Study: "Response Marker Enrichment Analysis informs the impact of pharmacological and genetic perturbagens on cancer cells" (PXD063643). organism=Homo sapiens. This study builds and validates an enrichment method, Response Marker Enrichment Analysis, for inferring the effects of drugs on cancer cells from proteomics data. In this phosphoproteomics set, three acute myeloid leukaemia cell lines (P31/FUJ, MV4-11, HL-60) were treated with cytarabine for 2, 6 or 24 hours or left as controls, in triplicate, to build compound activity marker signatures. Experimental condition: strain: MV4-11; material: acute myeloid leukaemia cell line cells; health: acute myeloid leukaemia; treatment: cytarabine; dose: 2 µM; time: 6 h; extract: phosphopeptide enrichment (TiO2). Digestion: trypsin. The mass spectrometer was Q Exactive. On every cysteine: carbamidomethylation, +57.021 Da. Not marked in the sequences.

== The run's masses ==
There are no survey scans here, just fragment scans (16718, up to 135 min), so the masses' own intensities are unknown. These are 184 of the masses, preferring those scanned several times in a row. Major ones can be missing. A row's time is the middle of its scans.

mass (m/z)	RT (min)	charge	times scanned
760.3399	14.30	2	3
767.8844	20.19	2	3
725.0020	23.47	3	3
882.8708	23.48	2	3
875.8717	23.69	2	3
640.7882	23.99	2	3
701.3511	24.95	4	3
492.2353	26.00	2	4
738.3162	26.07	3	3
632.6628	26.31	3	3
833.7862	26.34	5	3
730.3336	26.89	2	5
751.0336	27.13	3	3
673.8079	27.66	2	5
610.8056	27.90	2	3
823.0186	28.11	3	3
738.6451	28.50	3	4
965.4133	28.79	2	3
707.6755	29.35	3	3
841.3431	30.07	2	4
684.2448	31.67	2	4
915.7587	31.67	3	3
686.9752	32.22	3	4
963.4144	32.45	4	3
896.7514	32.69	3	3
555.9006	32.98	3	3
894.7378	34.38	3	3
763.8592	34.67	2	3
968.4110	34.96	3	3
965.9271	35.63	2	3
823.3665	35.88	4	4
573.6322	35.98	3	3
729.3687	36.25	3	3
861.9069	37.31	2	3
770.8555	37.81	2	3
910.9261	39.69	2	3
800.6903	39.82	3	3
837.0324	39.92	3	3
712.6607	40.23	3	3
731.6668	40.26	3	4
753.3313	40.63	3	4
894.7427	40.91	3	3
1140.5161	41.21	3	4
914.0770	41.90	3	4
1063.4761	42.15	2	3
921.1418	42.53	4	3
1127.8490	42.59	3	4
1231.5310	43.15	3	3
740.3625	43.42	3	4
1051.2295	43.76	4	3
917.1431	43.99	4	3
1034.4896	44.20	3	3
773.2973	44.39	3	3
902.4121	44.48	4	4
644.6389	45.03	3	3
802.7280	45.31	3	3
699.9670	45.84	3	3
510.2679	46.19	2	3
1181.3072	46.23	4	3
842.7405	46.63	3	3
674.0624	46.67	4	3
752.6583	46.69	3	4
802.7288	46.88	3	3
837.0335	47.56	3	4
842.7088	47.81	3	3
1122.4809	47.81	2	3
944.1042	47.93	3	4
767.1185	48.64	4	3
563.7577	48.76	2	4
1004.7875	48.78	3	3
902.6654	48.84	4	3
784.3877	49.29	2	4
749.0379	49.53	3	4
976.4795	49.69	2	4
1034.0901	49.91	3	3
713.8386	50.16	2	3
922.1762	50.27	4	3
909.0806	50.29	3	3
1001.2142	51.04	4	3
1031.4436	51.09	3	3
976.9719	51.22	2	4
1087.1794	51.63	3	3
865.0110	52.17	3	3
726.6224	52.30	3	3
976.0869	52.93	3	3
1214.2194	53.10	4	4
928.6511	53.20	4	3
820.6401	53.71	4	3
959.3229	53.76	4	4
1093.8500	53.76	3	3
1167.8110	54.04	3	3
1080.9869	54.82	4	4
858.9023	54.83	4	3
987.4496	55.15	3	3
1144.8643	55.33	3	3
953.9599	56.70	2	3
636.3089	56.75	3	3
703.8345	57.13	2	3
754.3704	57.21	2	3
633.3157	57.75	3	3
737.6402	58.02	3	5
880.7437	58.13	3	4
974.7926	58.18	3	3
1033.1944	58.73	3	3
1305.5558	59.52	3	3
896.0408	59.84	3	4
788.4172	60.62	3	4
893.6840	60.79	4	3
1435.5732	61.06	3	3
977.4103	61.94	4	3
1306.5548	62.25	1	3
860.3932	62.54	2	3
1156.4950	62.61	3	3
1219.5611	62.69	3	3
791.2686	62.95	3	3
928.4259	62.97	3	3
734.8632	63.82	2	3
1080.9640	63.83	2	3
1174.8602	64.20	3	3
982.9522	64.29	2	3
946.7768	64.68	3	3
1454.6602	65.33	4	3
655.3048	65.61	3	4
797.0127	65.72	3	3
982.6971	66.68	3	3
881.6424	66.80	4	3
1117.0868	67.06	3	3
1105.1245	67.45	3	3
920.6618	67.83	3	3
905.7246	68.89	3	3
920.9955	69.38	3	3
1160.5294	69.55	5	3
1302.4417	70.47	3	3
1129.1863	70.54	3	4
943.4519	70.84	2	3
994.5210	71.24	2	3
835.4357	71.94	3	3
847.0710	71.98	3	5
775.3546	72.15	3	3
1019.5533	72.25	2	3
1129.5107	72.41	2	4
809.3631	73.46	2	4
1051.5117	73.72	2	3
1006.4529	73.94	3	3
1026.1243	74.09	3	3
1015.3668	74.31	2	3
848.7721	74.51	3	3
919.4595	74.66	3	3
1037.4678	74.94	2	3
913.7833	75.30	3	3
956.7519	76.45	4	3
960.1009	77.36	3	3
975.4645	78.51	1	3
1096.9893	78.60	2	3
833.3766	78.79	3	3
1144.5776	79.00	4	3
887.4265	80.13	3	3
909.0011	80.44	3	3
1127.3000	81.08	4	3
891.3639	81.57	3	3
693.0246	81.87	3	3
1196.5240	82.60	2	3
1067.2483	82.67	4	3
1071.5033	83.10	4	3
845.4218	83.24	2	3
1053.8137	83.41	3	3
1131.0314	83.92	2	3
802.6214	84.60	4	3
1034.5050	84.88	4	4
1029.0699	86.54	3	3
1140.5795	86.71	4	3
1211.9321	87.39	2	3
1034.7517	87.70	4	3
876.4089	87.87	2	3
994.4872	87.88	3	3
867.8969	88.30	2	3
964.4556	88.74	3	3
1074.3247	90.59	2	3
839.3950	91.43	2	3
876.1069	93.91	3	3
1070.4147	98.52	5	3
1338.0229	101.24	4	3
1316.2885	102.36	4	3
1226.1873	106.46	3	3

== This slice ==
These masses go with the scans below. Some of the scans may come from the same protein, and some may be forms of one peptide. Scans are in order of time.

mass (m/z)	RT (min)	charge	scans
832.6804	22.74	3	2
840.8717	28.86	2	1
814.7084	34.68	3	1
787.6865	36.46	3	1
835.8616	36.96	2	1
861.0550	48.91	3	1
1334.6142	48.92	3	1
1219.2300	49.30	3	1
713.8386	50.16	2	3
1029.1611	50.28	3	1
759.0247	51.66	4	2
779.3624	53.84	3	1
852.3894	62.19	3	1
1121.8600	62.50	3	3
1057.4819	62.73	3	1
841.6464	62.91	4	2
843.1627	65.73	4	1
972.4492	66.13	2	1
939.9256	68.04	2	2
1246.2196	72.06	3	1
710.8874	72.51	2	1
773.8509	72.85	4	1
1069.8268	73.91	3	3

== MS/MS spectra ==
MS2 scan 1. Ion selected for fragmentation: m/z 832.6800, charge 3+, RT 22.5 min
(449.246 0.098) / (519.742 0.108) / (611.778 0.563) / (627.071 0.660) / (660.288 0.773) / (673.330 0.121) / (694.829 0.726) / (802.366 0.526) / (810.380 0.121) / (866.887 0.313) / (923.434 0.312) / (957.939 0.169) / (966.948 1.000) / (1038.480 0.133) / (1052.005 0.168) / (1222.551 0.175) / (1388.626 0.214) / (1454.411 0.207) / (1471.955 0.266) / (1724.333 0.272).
Assignment: AQS(ph)VSLEGSAPS(ph)PSPMHSHHHR
Match confidence: 0.80
Not ruled out: AQSVS(ph)LEGSAPS(ph)PSPMHSHHHR (0.10)
Protein: RAS guanyl-releasing protein 2 (RASGRP2, Q7LDG7)
Ion assignments for the first candidate: y8^2 519.742 | y10^2 611.778 | y5 673.330 | y12-H3PO4^2 694.829 | y15-H3PO4^2 802.366 | y6 810.380 | y16-H3PO4^2 866.887 | y7-H2O 923.434 | y18-H3PO4^2 966.948 | y8 1038.480 | y10 1222.551 | y12-H3PO4 1388.626

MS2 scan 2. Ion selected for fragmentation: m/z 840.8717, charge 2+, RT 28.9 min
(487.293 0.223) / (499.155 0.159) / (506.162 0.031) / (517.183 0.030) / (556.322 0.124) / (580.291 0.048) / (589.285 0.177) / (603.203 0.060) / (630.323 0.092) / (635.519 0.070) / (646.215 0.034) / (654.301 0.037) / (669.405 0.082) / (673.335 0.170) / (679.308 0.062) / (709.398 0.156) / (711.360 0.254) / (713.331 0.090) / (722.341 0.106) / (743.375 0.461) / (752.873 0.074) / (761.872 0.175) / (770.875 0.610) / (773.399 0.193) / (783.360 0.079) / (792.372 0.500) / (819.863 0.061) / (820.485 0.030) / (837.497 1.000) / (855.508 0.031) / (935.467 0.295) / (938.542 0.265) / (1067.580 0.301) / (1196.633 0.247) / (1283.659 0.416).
Assignment: (ac)-PCSEETPAIS(ph)PSKR
Match confidence: 0.90
Not ruled out: (ac)-PCSEETPAISPS(ph)KR (0.05)
Protein: Isoform 2 of Deoxyuridine 5'-triphosphate nucleotidohydrolase, mitochondrial (DUT, P33316-2)
Ion assignments for the first candidate: y4 487.293 | y5-H3PO4 556.322 | y5 654.301 | y6-H3PO4 669.405 | y13-H3PO4^2 722.341 | y8-H3PO4 837.497 | y8 935.467 | y9-H3PO4 938.542 | y10-H3PO4 1067.580 | y11-H3PO4 1196.633 | y12-H3PO4 1283.659

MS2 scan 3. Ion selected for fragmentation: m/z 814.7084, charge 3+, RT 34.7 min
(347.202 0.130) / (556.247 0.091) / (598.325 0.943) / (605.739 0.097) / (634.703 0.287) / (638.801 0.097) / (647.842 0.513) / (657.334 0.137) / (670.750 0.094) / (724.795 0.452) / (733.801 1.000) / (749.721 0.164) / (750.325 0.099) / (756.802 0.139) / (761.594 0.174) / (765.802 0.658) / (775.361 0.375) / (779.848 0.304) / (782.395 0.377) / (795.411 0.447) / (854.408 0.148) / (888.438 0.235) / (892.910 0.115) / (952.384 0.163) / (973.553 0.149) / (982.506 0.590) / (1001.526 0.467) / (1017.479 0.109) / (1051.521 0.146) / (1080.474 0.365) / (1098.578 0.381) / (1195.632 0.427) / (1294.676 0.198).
Assignment: RS(ph)DSQQAVKS(ph)PPLLESPDATR
Match confidence: 0.50
Not ruled out: RSDS(ph)QQAVKS(ph)PPLLESPDATR (0.50)
Protein: Sorting nexin-17 (SNX17, Q15036)
Ion assignments for the first candidate: y3 347.202 | b5-H3PO4 556.247 | y11^2 598.325 | y7 775.361 | y14^2 795.411 | b8-H3PO4 854.408 | y8 888.438 | b8 952.384 | b9-H3PO4 982.506 | y9 1001.526 | b9 1080.474 | y10 1098.578 | y11 1195.632

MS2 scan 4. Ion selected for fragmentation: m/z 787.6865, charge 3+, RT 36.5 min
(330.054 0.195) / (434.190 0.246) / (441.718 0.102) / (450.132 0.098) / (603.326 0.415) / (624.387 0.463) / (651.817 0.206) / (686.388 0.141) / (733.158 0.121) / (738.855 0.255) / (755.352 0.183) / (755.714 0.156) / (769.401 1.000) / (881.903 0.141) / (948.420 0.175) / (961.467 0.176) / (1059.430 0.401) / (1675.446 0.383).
Assignment: LQQQHS(ph)EQPPLQPS(ph)PVMTR
Match confidence: 0.60
Not ruled out: something unlisted (0.40)
Protein: Torsin-1A-interacting protein 1 (TOR1AIP1, Q5JTV8), if the peptide is right
Ion assignments: y7^2 434.190 | y5 603.326 | y11^2 651.817 | y7-H3PO4 769.401 | b8-H3PO4 961.467 | b8 1059.430

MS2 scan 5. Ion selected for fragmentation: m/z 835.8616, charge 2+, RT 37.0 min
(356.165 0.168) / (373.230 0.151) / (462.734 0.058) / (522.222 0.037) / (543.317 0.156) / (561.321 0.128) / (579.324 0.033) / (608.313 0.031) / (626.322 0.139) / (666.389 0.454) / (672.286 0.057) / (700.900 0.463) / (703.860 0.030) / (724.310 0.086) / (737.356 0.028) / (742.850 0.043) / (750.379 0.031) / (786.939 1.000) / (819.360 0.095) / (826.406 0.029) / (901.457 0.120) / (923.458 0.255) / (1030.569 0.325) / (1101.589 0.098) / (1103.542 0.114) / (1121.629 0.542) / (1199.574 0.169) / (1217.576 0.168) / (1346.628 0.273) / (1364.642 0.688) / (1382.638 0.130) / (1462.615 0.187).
Assignment: AHFNAMFQPSS(ph)PTR
Match confidence: 0.50
Not ruled out: AHFNAMFQPS(ph)SPTR (0.20); AHFNAMFQPSSPT(ph)R (0.15)
Protein: General transcription factor 3C polypeptide 2 (GTF3C2, Q8WUA4)
Ion assignments for the first candidate: b3 356.165 | y6-H3PO4 626.322 | b6 672.286 | y6 724.310 | b7 819.360 | y8-H3PO4 901.457 | y10-H3PO4 1103.542 | y11-H3PO4 1217.576 | y12-H3PO4 1364.642 | y12 1462.615

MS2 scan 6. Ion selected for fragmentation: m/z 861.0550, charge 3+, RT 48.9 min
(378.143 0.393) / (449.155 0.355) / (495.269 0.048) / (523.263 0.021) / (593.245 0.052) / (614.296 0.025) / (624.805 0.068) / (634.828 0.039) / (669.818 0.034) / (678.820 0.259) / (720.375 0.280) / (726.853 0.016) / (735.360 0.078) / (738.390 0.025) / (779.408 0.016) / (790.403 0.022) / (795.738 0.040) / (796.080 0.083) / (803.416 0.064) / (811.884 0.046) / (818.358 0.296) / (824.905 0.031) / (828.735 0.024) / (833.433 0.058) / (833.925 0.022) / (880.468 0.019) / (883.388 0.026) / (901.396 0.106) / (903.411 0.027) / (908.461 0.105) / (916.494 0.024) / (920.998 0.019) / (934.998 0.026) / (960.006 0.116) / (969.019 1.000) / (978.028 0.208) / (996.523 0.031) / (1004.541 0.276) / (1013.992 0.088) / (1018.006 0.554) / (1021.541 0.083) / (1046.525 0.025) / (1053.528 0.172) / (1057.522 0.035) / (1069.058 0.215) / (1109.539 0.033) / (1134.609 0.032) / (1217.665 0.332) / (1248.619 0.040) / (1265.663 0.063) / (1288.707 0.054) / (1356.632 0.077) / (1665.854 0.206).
Assignment: (pyro)-QHEAPSNRPLNELLT(ph)PQGPS(ph)PR
Match confidence: 0.90
Protein: Serine/threonine-protein kinase A-Raf (ARAF, P10398)
Ion assignments: b3 378.143 | y5-H3PO4 495.269 | y5 593.245 | b11^2 614.296 | b12-H2O^2 669.818 | b12^2 678.820 | y7-H3PO4 720.375 | b13-NH3^2 726.853 | b13^2 735.360 | y7 818.358 | b15-H3PO4^2 833.433 | y8-H3PO4 901.396 | b8 903.411 | y18-H3PO4^2 1018.006 | y19-H3PO4^2 1053.528 | b12 1356.632 | b15-H3PO4 1665.854

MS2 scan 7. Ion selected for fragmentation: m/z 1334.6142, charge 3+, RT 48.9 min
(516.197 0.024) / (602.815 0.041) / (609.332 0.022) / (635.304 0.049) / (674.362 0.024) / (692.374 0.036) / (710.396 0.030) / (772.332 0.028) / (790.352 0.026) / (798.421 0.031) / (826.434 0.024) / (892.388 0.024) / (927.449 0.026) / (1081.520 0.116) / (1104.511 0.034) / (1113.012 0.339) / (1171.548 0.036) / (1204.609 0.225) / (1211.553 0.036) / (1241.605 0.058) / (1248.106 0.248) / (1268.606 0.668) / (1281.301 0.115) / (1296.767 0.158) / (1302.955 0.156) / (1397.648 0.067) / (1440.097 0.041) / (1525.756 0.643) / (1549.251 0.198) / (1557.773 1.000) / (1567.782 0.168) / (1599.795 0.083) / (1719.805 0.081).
Assignment: NS(ph)PVTKT(ph)PPRDLPTIPGVTSPSSDEPPM(ox)EASQSHLR
Match confidence: 0.65
Not ruled out: NS(ph)PVT(ph)KTPPRDLPTIPGVTSPSSDEPPM(ox)EASQSHLR (0.10); NSPVT(ph)KT(ph)PPRDLPTIPGVTSPSSDEPPM(ox)EASQSHLR (0.10); something unlisted (0.15)
Protein: Eukaryotic translation initiation factor 4E-binding protein 1 (EIF4EBP1, Q13541)
Ion assignments for the first candidate: PSSDE internal 516.197 | b6-H3PO4 609.332 | b7-H3PO4 790.352 | y7 798.421 | y16^2 892.388 | y8 927.449 | y21-NH3^2 1104.511 | y21^2 1113.012 | y10 1171.548 | y11-CH4SO 1204.609 | y23-NH3^2 1211.553 | y11 1268.606 | y12 1397.648 | y29-CH4SO^2 1525.756 | y29-NH3^2 1549.251 | y29^2 1557.773

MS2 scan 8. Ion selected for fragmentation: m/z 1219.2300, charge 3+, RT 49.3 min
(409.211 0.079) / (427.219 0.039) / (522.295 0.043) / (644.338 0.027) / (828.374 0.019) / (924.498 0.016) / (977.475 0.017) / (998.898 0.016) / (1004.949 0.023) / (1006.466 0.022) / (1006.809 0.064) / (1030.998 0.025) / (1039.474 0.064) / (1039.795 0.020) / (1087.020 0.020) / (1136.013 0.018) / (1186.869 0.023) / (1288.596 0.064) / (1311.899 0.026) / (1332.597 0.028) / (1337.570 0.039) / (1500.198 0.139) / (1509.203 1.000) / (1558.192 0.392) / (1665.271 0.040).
Assignment: DLPTIPGVTSPSSDEPPMEASQSHLRNS(ph)PEDKR via the M+1 peak
Match confidence: 0.35
Not ruled out: DLPTIPGVTSPSSDEPPMEASQS(ph)HLRNSPEDKR via the M+1 peak (0.10); DLPTIPGVTSPSSDEPPMEAS(ph)QSHLRNSPEDKR via the M+1 peak (0.10); something unlisted (0.45)
Protein: Eukaryotic translation initiation factor 4E-binding protein 1 (EIF4EBP1, Q13541), if the peptide is right
Ion assignments for the first candidate: b4-H2O 409.211 | b4 427.219 | b5-H2O 522.295 | y5 644.338 | y18-H3PO4^2 1030.998 | y23-H3PO4^2 1288.596 | y23^2 1337.570 | y28-H3PO4^2 1509.203 | y28^2 1558.192 | y30^2 1665.271

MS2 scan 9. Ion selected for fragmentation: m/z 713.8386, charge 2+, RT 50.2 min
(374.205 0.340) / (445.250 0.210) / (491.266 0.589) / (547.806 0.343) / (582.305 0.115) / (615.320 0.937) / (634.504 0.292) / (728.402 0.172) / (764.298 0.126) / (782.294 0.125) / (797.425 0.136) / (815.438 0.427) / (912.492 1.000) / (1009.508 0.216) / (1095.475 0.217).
Assignment: FSLS(ph)PSLGPQASR
Match confidence: 0.95
Protein: Protein FAM53C (FAM53C, Q9NYF3)
Ion assignments: y10-H3PO4^2 491.266 | y11-H3PO4^2 547.806 | y6 615.320 | y7 728.402 | y8-H2O 797.425 | y8 815.438 | y9 912.492

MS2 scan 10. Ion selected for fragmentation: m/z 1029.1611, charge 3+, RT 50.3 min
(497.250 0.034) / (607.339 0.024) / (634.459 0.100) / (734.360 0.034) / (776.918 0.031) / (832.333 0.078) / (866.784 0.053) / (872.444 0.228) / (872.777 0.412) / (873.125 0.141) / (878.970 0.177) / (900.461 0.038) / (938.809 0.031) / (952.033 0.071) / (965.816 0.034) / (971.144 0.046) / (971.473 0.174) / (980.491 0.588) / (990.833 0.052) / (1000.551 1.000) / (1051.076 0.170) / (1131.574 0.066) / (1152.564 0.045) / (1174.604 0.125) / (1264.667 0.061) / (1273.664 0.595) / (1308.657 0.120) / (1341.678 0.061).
Assignment: SS(ph)PTSPTSCTPPPRPPVLEEWTSAAKPK
Match confidence: 0.25
Not ruled out: SSPTS(ph)PTSCTPPPRPPVLEEWTSAAKPK (0.25); S(ph)SPTSPTSCTPPPRPPVLEEWTSAAKPK (0.05); something unlisted (0.45)
Protein: RAS guanyl-releasing protein 2 (RASGRP2, Q7LDG7), if the peptide is right
Ion assignments for the first candidate: y14^2 776.918 | y17^2 952.033 | y18^2 1000.551 | y19^2 1051.076 | y21^2 1174.604 | y23-H2O^2 1264.667 | y23^2 1273.664 | y24-NH3^2 1308.657 | y12-NH3 1341.678

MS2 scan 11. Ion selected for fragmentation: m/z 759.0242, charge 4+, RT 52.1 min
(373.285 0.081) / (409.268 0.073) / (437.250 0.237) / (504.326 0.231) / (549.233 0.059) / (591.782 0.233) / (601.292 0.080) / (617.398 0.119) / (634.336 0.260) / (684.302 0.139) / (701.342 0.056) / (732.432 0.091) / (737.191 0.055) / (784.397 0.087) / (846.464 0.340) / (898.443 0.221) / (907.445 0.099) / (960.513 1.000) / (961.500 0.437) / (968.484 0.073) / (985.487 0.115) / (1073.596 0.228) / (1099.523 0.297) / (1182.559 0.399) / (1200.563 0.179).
Assignment: no peptide assigned

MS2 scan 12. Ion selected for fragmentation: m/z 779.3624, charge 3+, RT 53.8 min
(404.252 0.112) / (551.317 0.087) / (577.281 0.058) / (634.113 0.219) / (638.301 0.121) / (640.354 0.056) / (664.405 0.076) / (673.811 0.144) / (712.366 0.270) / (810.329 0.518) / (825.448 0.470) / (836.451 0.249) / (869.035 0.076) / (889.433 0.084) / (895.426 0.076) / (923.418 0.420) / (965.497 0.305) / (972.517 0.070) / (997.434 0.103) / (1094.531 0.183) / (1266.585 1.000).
Assignment: KVQS(ph)TADIFGDEEGDLFKEK
Match confidence: 0.55
Not ruled out: KVQST(ph)ADIFGDEEGDLFKEK (0.30)
Protein: WASH complex subunit 2A (WASHC2A, Q641Q2) (or a close relative)
Ion assignments for the first candidate: y3 404.252 | y4 551.317 | y5 664.405 | b7-H3PO4 712.366 | b7 810.329 | b8-H3PO4 825.448 | y7 836.451 | a8 895.426 | b8 923.418 | y8 965.497 | b9-H3PO4 972.517 | y9 1094.531 | y11 1266.585

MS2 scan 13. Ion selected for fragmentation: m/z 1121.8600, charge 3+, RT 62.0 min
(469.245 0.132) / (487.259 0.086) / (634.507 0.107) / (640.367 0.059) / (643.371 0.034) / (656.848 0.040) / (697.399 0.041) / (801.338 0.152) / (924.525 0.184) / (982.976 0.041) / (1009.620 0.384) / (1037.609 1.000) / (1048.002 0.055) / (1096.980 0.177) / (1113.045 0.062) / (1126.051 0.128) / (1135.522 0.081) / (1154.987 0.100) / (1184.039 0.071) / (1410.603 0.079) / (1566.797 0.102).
Assignment: none found

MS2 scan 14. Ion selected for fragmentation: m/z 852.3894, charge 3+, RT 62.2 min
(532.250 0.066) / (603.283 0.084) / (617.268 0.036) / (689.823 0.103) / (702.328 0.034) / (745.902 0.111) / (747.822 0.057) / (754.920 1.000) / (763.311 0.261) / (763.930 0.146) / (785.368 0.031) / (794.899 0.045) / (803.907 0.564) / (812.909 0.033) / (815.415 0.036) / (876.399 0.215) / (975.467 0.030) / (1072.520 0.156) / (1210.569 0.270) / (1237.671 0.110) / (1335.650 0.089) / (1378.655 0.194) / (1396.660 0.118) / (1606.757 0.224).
Assignment: VMTIPYQPMPASS(ph)PVICAGGQDR
Match confidence: 0.70
Not ruled out: VMTIPYQPMPAS(ph)SPVICAGGQDR (0.15)
Protein: Poly(rC)-binding protein 1 (PCBP1, Q15365)
Ion assignments for the first candidate: y5 532.250 | y6 603.283 | y14^2 747.822 | y7 763.311 | b7-H2O 815.415 | y8 876.399 | y9 975.467 | y10 1072.520 | y14-H3PO4 1396.660

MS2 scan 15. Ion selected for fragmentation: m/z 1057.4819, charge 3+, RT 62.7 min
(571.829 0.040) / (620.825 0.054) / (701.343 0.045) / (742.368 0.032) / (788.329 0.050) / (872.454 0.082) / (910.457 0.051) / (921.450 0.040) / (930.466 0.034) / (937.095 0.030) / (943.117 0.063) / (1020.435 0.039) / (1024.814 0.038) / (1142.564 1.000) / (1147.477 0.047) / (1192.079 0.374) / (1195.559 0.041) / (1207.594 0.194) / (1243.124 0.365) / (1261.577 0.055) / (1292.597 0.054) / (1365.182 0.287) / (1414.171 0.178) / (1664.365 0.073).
Assignment: DGGNPFAEPSELDNPFQDPAVIQHRPS(ph)R
Match confidence: 0.90
Protein: Secretory carrier-associated membrane protein 3 (SCAMP3, O14828)
Ion assignments: y10-H3PO4^2 571.829 | y10^2 620.825 | y12^2 742.368 | b8 788.329 | y15-H3PO4^2 872.454 | y15^2 921.450 | y20^2 1192.079 | y21-H3PO4^2 1207.594 | y22-H3PO4^2 1243.124 | y24-H3PO4^2 1365.182 | y24^2 1414.171

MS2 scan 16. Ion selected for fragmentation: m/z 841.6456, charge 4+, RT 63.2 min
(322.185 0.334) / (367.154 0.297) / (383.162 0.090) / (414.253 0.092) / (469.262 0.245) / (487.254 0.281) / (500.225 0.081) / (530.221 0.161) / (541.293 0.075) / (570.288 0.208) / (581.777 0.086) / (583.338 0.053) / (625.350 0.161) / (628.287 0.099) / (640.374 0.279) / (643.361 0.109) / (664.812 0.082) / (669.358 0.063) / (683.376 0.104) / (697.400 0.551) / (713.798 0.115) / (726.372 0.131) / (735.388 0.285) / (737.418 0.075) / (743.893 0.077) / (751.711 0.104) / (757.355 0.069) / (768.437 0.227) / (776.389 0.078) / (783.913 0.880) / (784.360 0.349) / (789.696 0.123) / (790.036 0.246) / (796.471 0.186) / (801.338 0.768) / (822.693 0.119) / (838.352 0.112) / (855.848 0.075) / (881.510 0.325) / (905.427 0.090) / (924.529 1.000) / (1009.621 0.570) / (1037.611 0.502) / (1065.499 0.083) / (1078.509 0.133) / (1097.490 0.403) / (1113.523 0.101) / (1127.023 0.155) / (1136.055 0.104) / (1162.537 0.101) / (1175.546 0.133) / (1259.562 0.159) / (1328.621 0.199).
Assignment: RVVLGDGVQLPPGDYSTTPGGTLFS(ph)TT(ph)PGGTR
Match confidence: 0.30
Not ruled out: RVVLGDGVQLPPGDYSTTPGGTLFST(ph)T(ph)PGGTR (0.15); RVVLGDGVQLPPGDYSTT(ph)PGGTLFSTT(ph)PGGTR (0.15); RVVLGDGVQLPPGDYSTTPGGT(ph)LFSTT(ph)PGGTR (0.05); something unlisted (0.35)
Protein: Eukaryotic translation initiation factor 4E-binding protein 1 (EIF4EBP1, Q13541), if the peptide is right
Ion assignments for the first candidate: y5 487.254 | PPGDY internal 530.221 | b6 640.374 | b7 697.400 | b15^2 783.913 | b8 796.471 | y8-H3PO4 838.352 | y16^2 855.848 | b9 924.529 | b10 1037.611

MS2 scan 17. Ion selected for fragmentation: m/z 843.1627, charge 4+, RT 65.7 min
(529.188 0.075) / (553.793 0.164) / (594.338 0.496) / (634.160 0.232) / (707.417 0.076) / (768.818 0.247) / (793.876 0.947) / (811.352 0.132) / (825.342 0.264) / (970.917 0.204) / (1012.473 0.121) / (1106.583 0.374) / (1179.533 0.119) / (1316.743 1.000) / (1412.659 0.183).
Assignment: (pyro)-QHS(ph)LPSSEHLGADGGLYQIPLPSSQIPPQPR
Match confidence: 0.30
Not ruled out: (pyro)-QHSLPSSEHLGADGGLY(ph)QIPLPSSQIPPQPR (0.20); (pyro)-QHSLPS(ph)SEHLGADGGLYQIPLPSSQIPPQPR (0.20); (pyro)-QHSLPSS(ph)EHLGADGGLYQIPLPSSQIPPQPR (0.15)
Protein: NCK-interacting protein with SH3 domain (NCKIPSD, Q9NZQ3)
Ion assignments for the first candidate: b4 529.188 | y10^2 553.793 | y5 594.338 | y6 707.417 | b15^2 768.818 | b16^2 825.342 | b18^2 970.917 | y10 1106.583 | y12 1316.743

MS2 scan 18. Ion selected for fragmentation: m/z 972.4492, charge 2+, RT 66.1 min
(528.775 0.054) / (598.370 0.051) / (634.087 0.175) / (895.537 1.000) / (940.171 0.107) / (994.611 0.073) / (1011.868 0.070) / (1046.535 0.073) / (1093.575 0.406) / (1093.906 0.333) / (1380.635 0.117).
Assignment: SDS(ph)QAS(ph)LTVPLSPQVVR
Match confidence: 0.10
Not ruled out: S(ph)DSQAS(ph)LTVPLSPQVVR (0.10); S(ph)DSQASLT(ph)VPLSPQVVR (0.10); SDSQAS(ph)LT(ph)VPLSPQVVR (0.10); something unlisted (0.60)
Protein: Guanine nucleotide exchange protein SMCR8 (SMCR8, Q8TEV9), if the peptide is right
Ion assignments for the first candidate: y5 598.370 | y8 895.537 | y9 994.611

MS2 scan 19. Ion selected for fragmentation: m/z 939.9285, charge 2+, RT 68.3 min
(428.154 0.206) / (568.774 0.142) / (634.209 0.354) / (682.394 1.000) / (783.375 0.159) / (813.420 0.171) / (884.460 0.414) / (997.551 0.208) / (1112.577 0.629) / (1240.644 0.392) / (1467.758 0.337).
Assignment: S(ph)M(ox)PNLQDIAMPELAPR
Match confidence: 0.99
Protein: DENN domain-containing protein 3 (DENND3, A2RUS2)
Ion assignments: b4-H3PO4 428.154 | y6 682.394 | y7 813.420 | y8 884.460 | y9 997.551 | y10 1112.577 | y11 1240.644 | y13 1467.758

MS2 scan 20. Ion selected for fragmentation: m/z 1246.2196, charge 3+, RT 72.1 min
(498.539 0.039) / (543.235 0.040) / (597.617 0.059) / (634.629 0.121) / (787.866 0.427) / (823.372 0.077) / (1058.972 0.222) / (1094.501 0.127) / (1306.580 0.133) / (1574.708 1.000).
Assignment: M(ox)LLQSSEGRCVYIT(ph)PMEALAEQVYMDWYEK
Match confidence: 0.20
Not ruled out: M(ox)LLQS(ph)SEGRCVYITPMEALAEQVYMDWYEK (0.05); M(ox)LLQSS(ph)EGRCVYITPMEALAEQVYMDWYEK (0.05); MLLQSS(ph)EGRCVYITPM(ox)EALAEQVYMDWYEK (0.05); something unlisted (0.65)
Protein: U5 small nuclear ribonucleoprotein 200 kDa helicase (SNRNP200, O75643), if the peptide is right
Ion assignments for the first candidate: y12^2 787.866 | y13^2 823.372 | y12 1574.708

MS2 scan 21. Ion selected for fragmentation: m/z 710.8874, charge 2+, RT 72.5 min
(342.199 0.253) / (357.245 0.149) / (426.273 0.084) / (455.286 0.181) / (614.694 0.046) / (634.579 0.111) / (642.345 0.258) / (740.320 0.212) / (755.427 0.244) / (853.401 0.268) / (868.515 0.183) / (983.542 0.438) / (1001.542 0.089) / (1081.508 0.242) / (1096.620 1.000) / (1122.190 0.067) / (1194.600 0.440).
Assignment: IILDLISES(ph)PIK
Match confidence: 0.95
Protein: Heterogeneous nuclear ribonucleoprotein K (HNRNPK, P61978)
Ion assignments: ILD internal 342.199 | y3 357.245 | y4-H3PO4 426.273 | b4 455.286 | y6-H3PO4 642.345 | y6 740.320 | y7-H3PO4 755.427 | y7 853.401 | y8-H3PO4 868.515 | y9-H3PO4 983.542 | y9 1081.508 | y10-H3PO4 1096.620 | y10 1194.600

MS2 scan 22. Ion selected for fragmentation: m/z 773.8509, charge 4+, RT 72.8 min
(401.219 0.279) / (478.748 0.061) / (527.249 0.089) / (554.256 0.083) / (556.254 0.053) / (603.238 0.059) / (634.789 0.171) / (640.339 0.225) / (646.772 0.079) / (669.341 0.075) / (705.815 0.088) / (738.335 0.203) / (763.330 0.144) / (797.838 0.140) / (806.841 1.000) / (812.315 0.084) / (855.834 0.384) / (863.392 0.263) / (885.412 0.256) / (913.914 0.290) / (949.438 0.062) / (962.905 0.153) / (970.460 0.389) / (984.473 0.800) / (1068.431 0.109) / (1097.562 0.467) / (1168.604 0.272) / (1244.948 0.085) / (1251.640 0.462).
Assignment: DSLLDGHFVLATLSDTDSHSQDLGS(ph)PER
Match confidence: 0.99
Protein: Cell cycle checkpoint control protein RAD9A (RAD9A, Q99638)
Ion assignments: y3 401.219 | y5-H3PO4 527.249 | y10-H3PO4^2 554.256 | y6-H3PO4 640.339 | y11^2 646.772 | y13-H3PO4^2 705.815 | b7 738.335 | y14-H3PO4^2 763.330 | y15-H3PO4^2 806.841 | y14^2 812.315 | y15^2 855.834 | y16-H3PO4^2 863.392 | b8 885.412 | y17-H3PO4^2 913.914 | y18-H3PO4^2 949.438 | y17^2 962.905 | y9-H3PO4 970.460 | b9 984.473 | y9 1068.431 | b10 1097.562 | b11 1168.604 | b12-H2O 1251.640

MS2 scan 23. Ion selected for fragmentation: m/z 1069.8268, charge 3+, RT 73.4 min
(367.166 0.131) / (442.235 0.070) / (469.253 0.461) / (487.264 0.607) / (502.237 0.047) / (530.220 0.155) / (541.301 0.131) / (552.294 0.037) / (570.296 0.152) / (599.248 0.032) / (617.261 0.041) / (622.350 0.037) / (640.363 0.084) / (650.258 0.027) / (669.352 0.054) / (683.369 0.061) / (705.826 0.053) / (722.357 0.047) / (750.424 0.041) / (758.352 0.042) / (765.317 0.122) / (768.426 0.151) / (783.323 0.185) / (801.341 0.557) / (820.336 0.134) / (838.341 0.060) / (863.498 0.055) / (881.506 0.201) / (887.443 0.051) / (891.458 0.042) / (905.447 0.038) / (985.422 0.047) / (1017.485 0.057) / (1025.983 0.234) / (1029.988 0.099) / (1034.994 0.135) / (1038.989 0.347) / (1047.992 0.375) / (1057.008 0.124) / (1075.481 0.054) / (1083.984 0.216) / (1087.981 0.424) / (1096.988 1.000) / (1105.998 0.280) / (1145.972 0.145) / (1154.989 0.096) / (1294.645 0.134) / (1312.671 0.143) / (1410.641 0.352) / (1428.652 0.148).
Assignment: VVLGDGVQLPPGDYSTTPGGT(ph)LFSTT(ph)PGGTR
Match confidence: 0.50
Not ruled out: VVLGDGVQLPPGDYSTT(ph)PGGTLFSTT(ph)PGGTR (0.15); VVLGDGVQLPPGDYSTTPGGTLFS(ph)TT(ph)PGGTR (0.05); something unlisted (0.30)
Protein: Eukaryotic translation initiation factor 4E-binding protein 1 (EIF4EBP1, Q13541), if the peptide is right
Ion assignments for the first candidate: y5-H2O 469.253 | y5 487.264 | b6 541.301 | y6-H3PO4 570.296 | PPGDYS internal 617.261 | b7-H2O 622.350 | b7 640.363 | y6-H2O 650.258 | y14-H3PO4^2 705.826 | b8-H2O 750.424 | b8 768.426 | y8-H2O 838.341 | b9-H2O 863.498 | b9 881.506 | y9-H3PO4 905.447 | y9-H2O 985.422 | y22-H2O^2 1154.989 | y14-H3PO4 1410.641

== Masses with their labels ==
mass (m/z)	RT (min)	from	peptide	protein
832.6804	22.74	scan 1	AQS(ph)VSLEGSAPS(ph)PSPMHSHHHR (site uncertain)	RASGRP2
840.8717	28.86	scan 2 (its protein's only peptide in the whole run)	(ac)-PCSEETPAIS(ph)PSKR (site uncertain)	DUT (rests on one peptide)
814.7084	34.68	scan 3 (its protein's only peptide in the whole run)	RS(ph)DSQQAVKS(ph)PPLLESPDATR (site uncertain)	SNX17 (rests on one peptide)
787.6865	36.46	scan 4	LQQQHS(ph)EQPPLQPS(ph)PVMTR (uncertain)	TOR1AIP1, if the peptide is right
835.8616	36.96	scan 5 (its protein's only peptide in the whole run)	AHFNAMFQPSS(ph)PTR (site uncertain)	GTF3C2 (rests on one peptide)
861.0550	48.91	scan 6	(pyro)-QHEAPSNRPLNELLT(ph)PQGPS(ph)PR	ARAF
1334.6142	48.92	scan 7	NS(ph)PVTKT(ph)PPRDLPTIPGVTSPSSDEPPM(ox)EASQSHLR (site uncertain)	EIF4EBP1
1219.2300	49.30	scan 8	DLPTIPGVTSPSSDEPPMEASQSHLRNS(ph)PEDKR via the M+1 peak (only a guess)	EIF4EBP1, if the peptide is right
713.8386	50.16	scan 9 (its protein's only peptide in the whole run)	FSLS(ph)PSLGPQASR	FAM53C (rests on one peptide)
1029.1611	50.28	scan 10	SS(ph)PTSPTSCTPPPRPPVLEEWTSAAKPK (only a guess)	RASGRP2, if the peptide is right
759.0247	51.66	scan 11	unknown	-
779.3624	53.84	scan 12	KVQS(ph)TADIFGDEEGDLFKEK (site uncertain)	WASHC2A (or a close relative)
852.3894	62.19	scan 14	VMTIPYQPMPASS(ph)PVICAGGQDR (site uncertain)	PCBP1
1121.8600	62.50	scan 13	unknown	-
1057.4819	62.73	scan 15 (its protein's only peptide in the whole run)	DGGNPFAEPSELDNPFQDPAVIQHRPS(ph)R	SCAMP3 (rests on one peptide)
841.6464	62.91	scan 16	RVVLGDGVQLPPGDYSTTPGGTLFS(ph)TT(ph)PGGTR (only a guess)	EIF4EBP1, if the peptide is right
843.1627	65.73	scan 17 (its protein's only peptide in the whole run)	(pyro)-QHS(ph)LPSSEHLGADGGLYQIPLPSSQIPPQPR (site uncertain)	NCKIPSD (rests on one peptide)
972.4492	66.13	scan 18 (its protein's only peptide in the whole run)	SDS(ph)QAS(ph)LTVPLSPQVVR (only a guess)	SMCR8, if the peptide is right (rests on one peptide)
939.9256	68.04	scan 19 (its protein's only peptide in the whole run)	S(ph)M(ox)PNLQDIAMPELAPR	DENND3 (rests on one peptide)
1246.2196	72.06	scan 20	M(ox)LLQSSEGRCVYIT(ph)PMEALAEQVYMDWYEK (only a guess)	SNRNP200, if the peptide is right
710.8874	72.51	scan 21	IILDLISES(ph)PIK	HNRNPK
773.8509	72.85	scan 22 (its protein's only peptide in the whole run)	DSLLDGHFVLATLSDTDSHSQDLGS(ph)PER	RAD9A (rests on one peptide)
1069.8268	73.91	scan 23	VVLGDGVQLPPGDYSTTPGGT(ph)LFSTT(ph)PGGTR (only a guess)	EIF4EBP1, if the peptide is right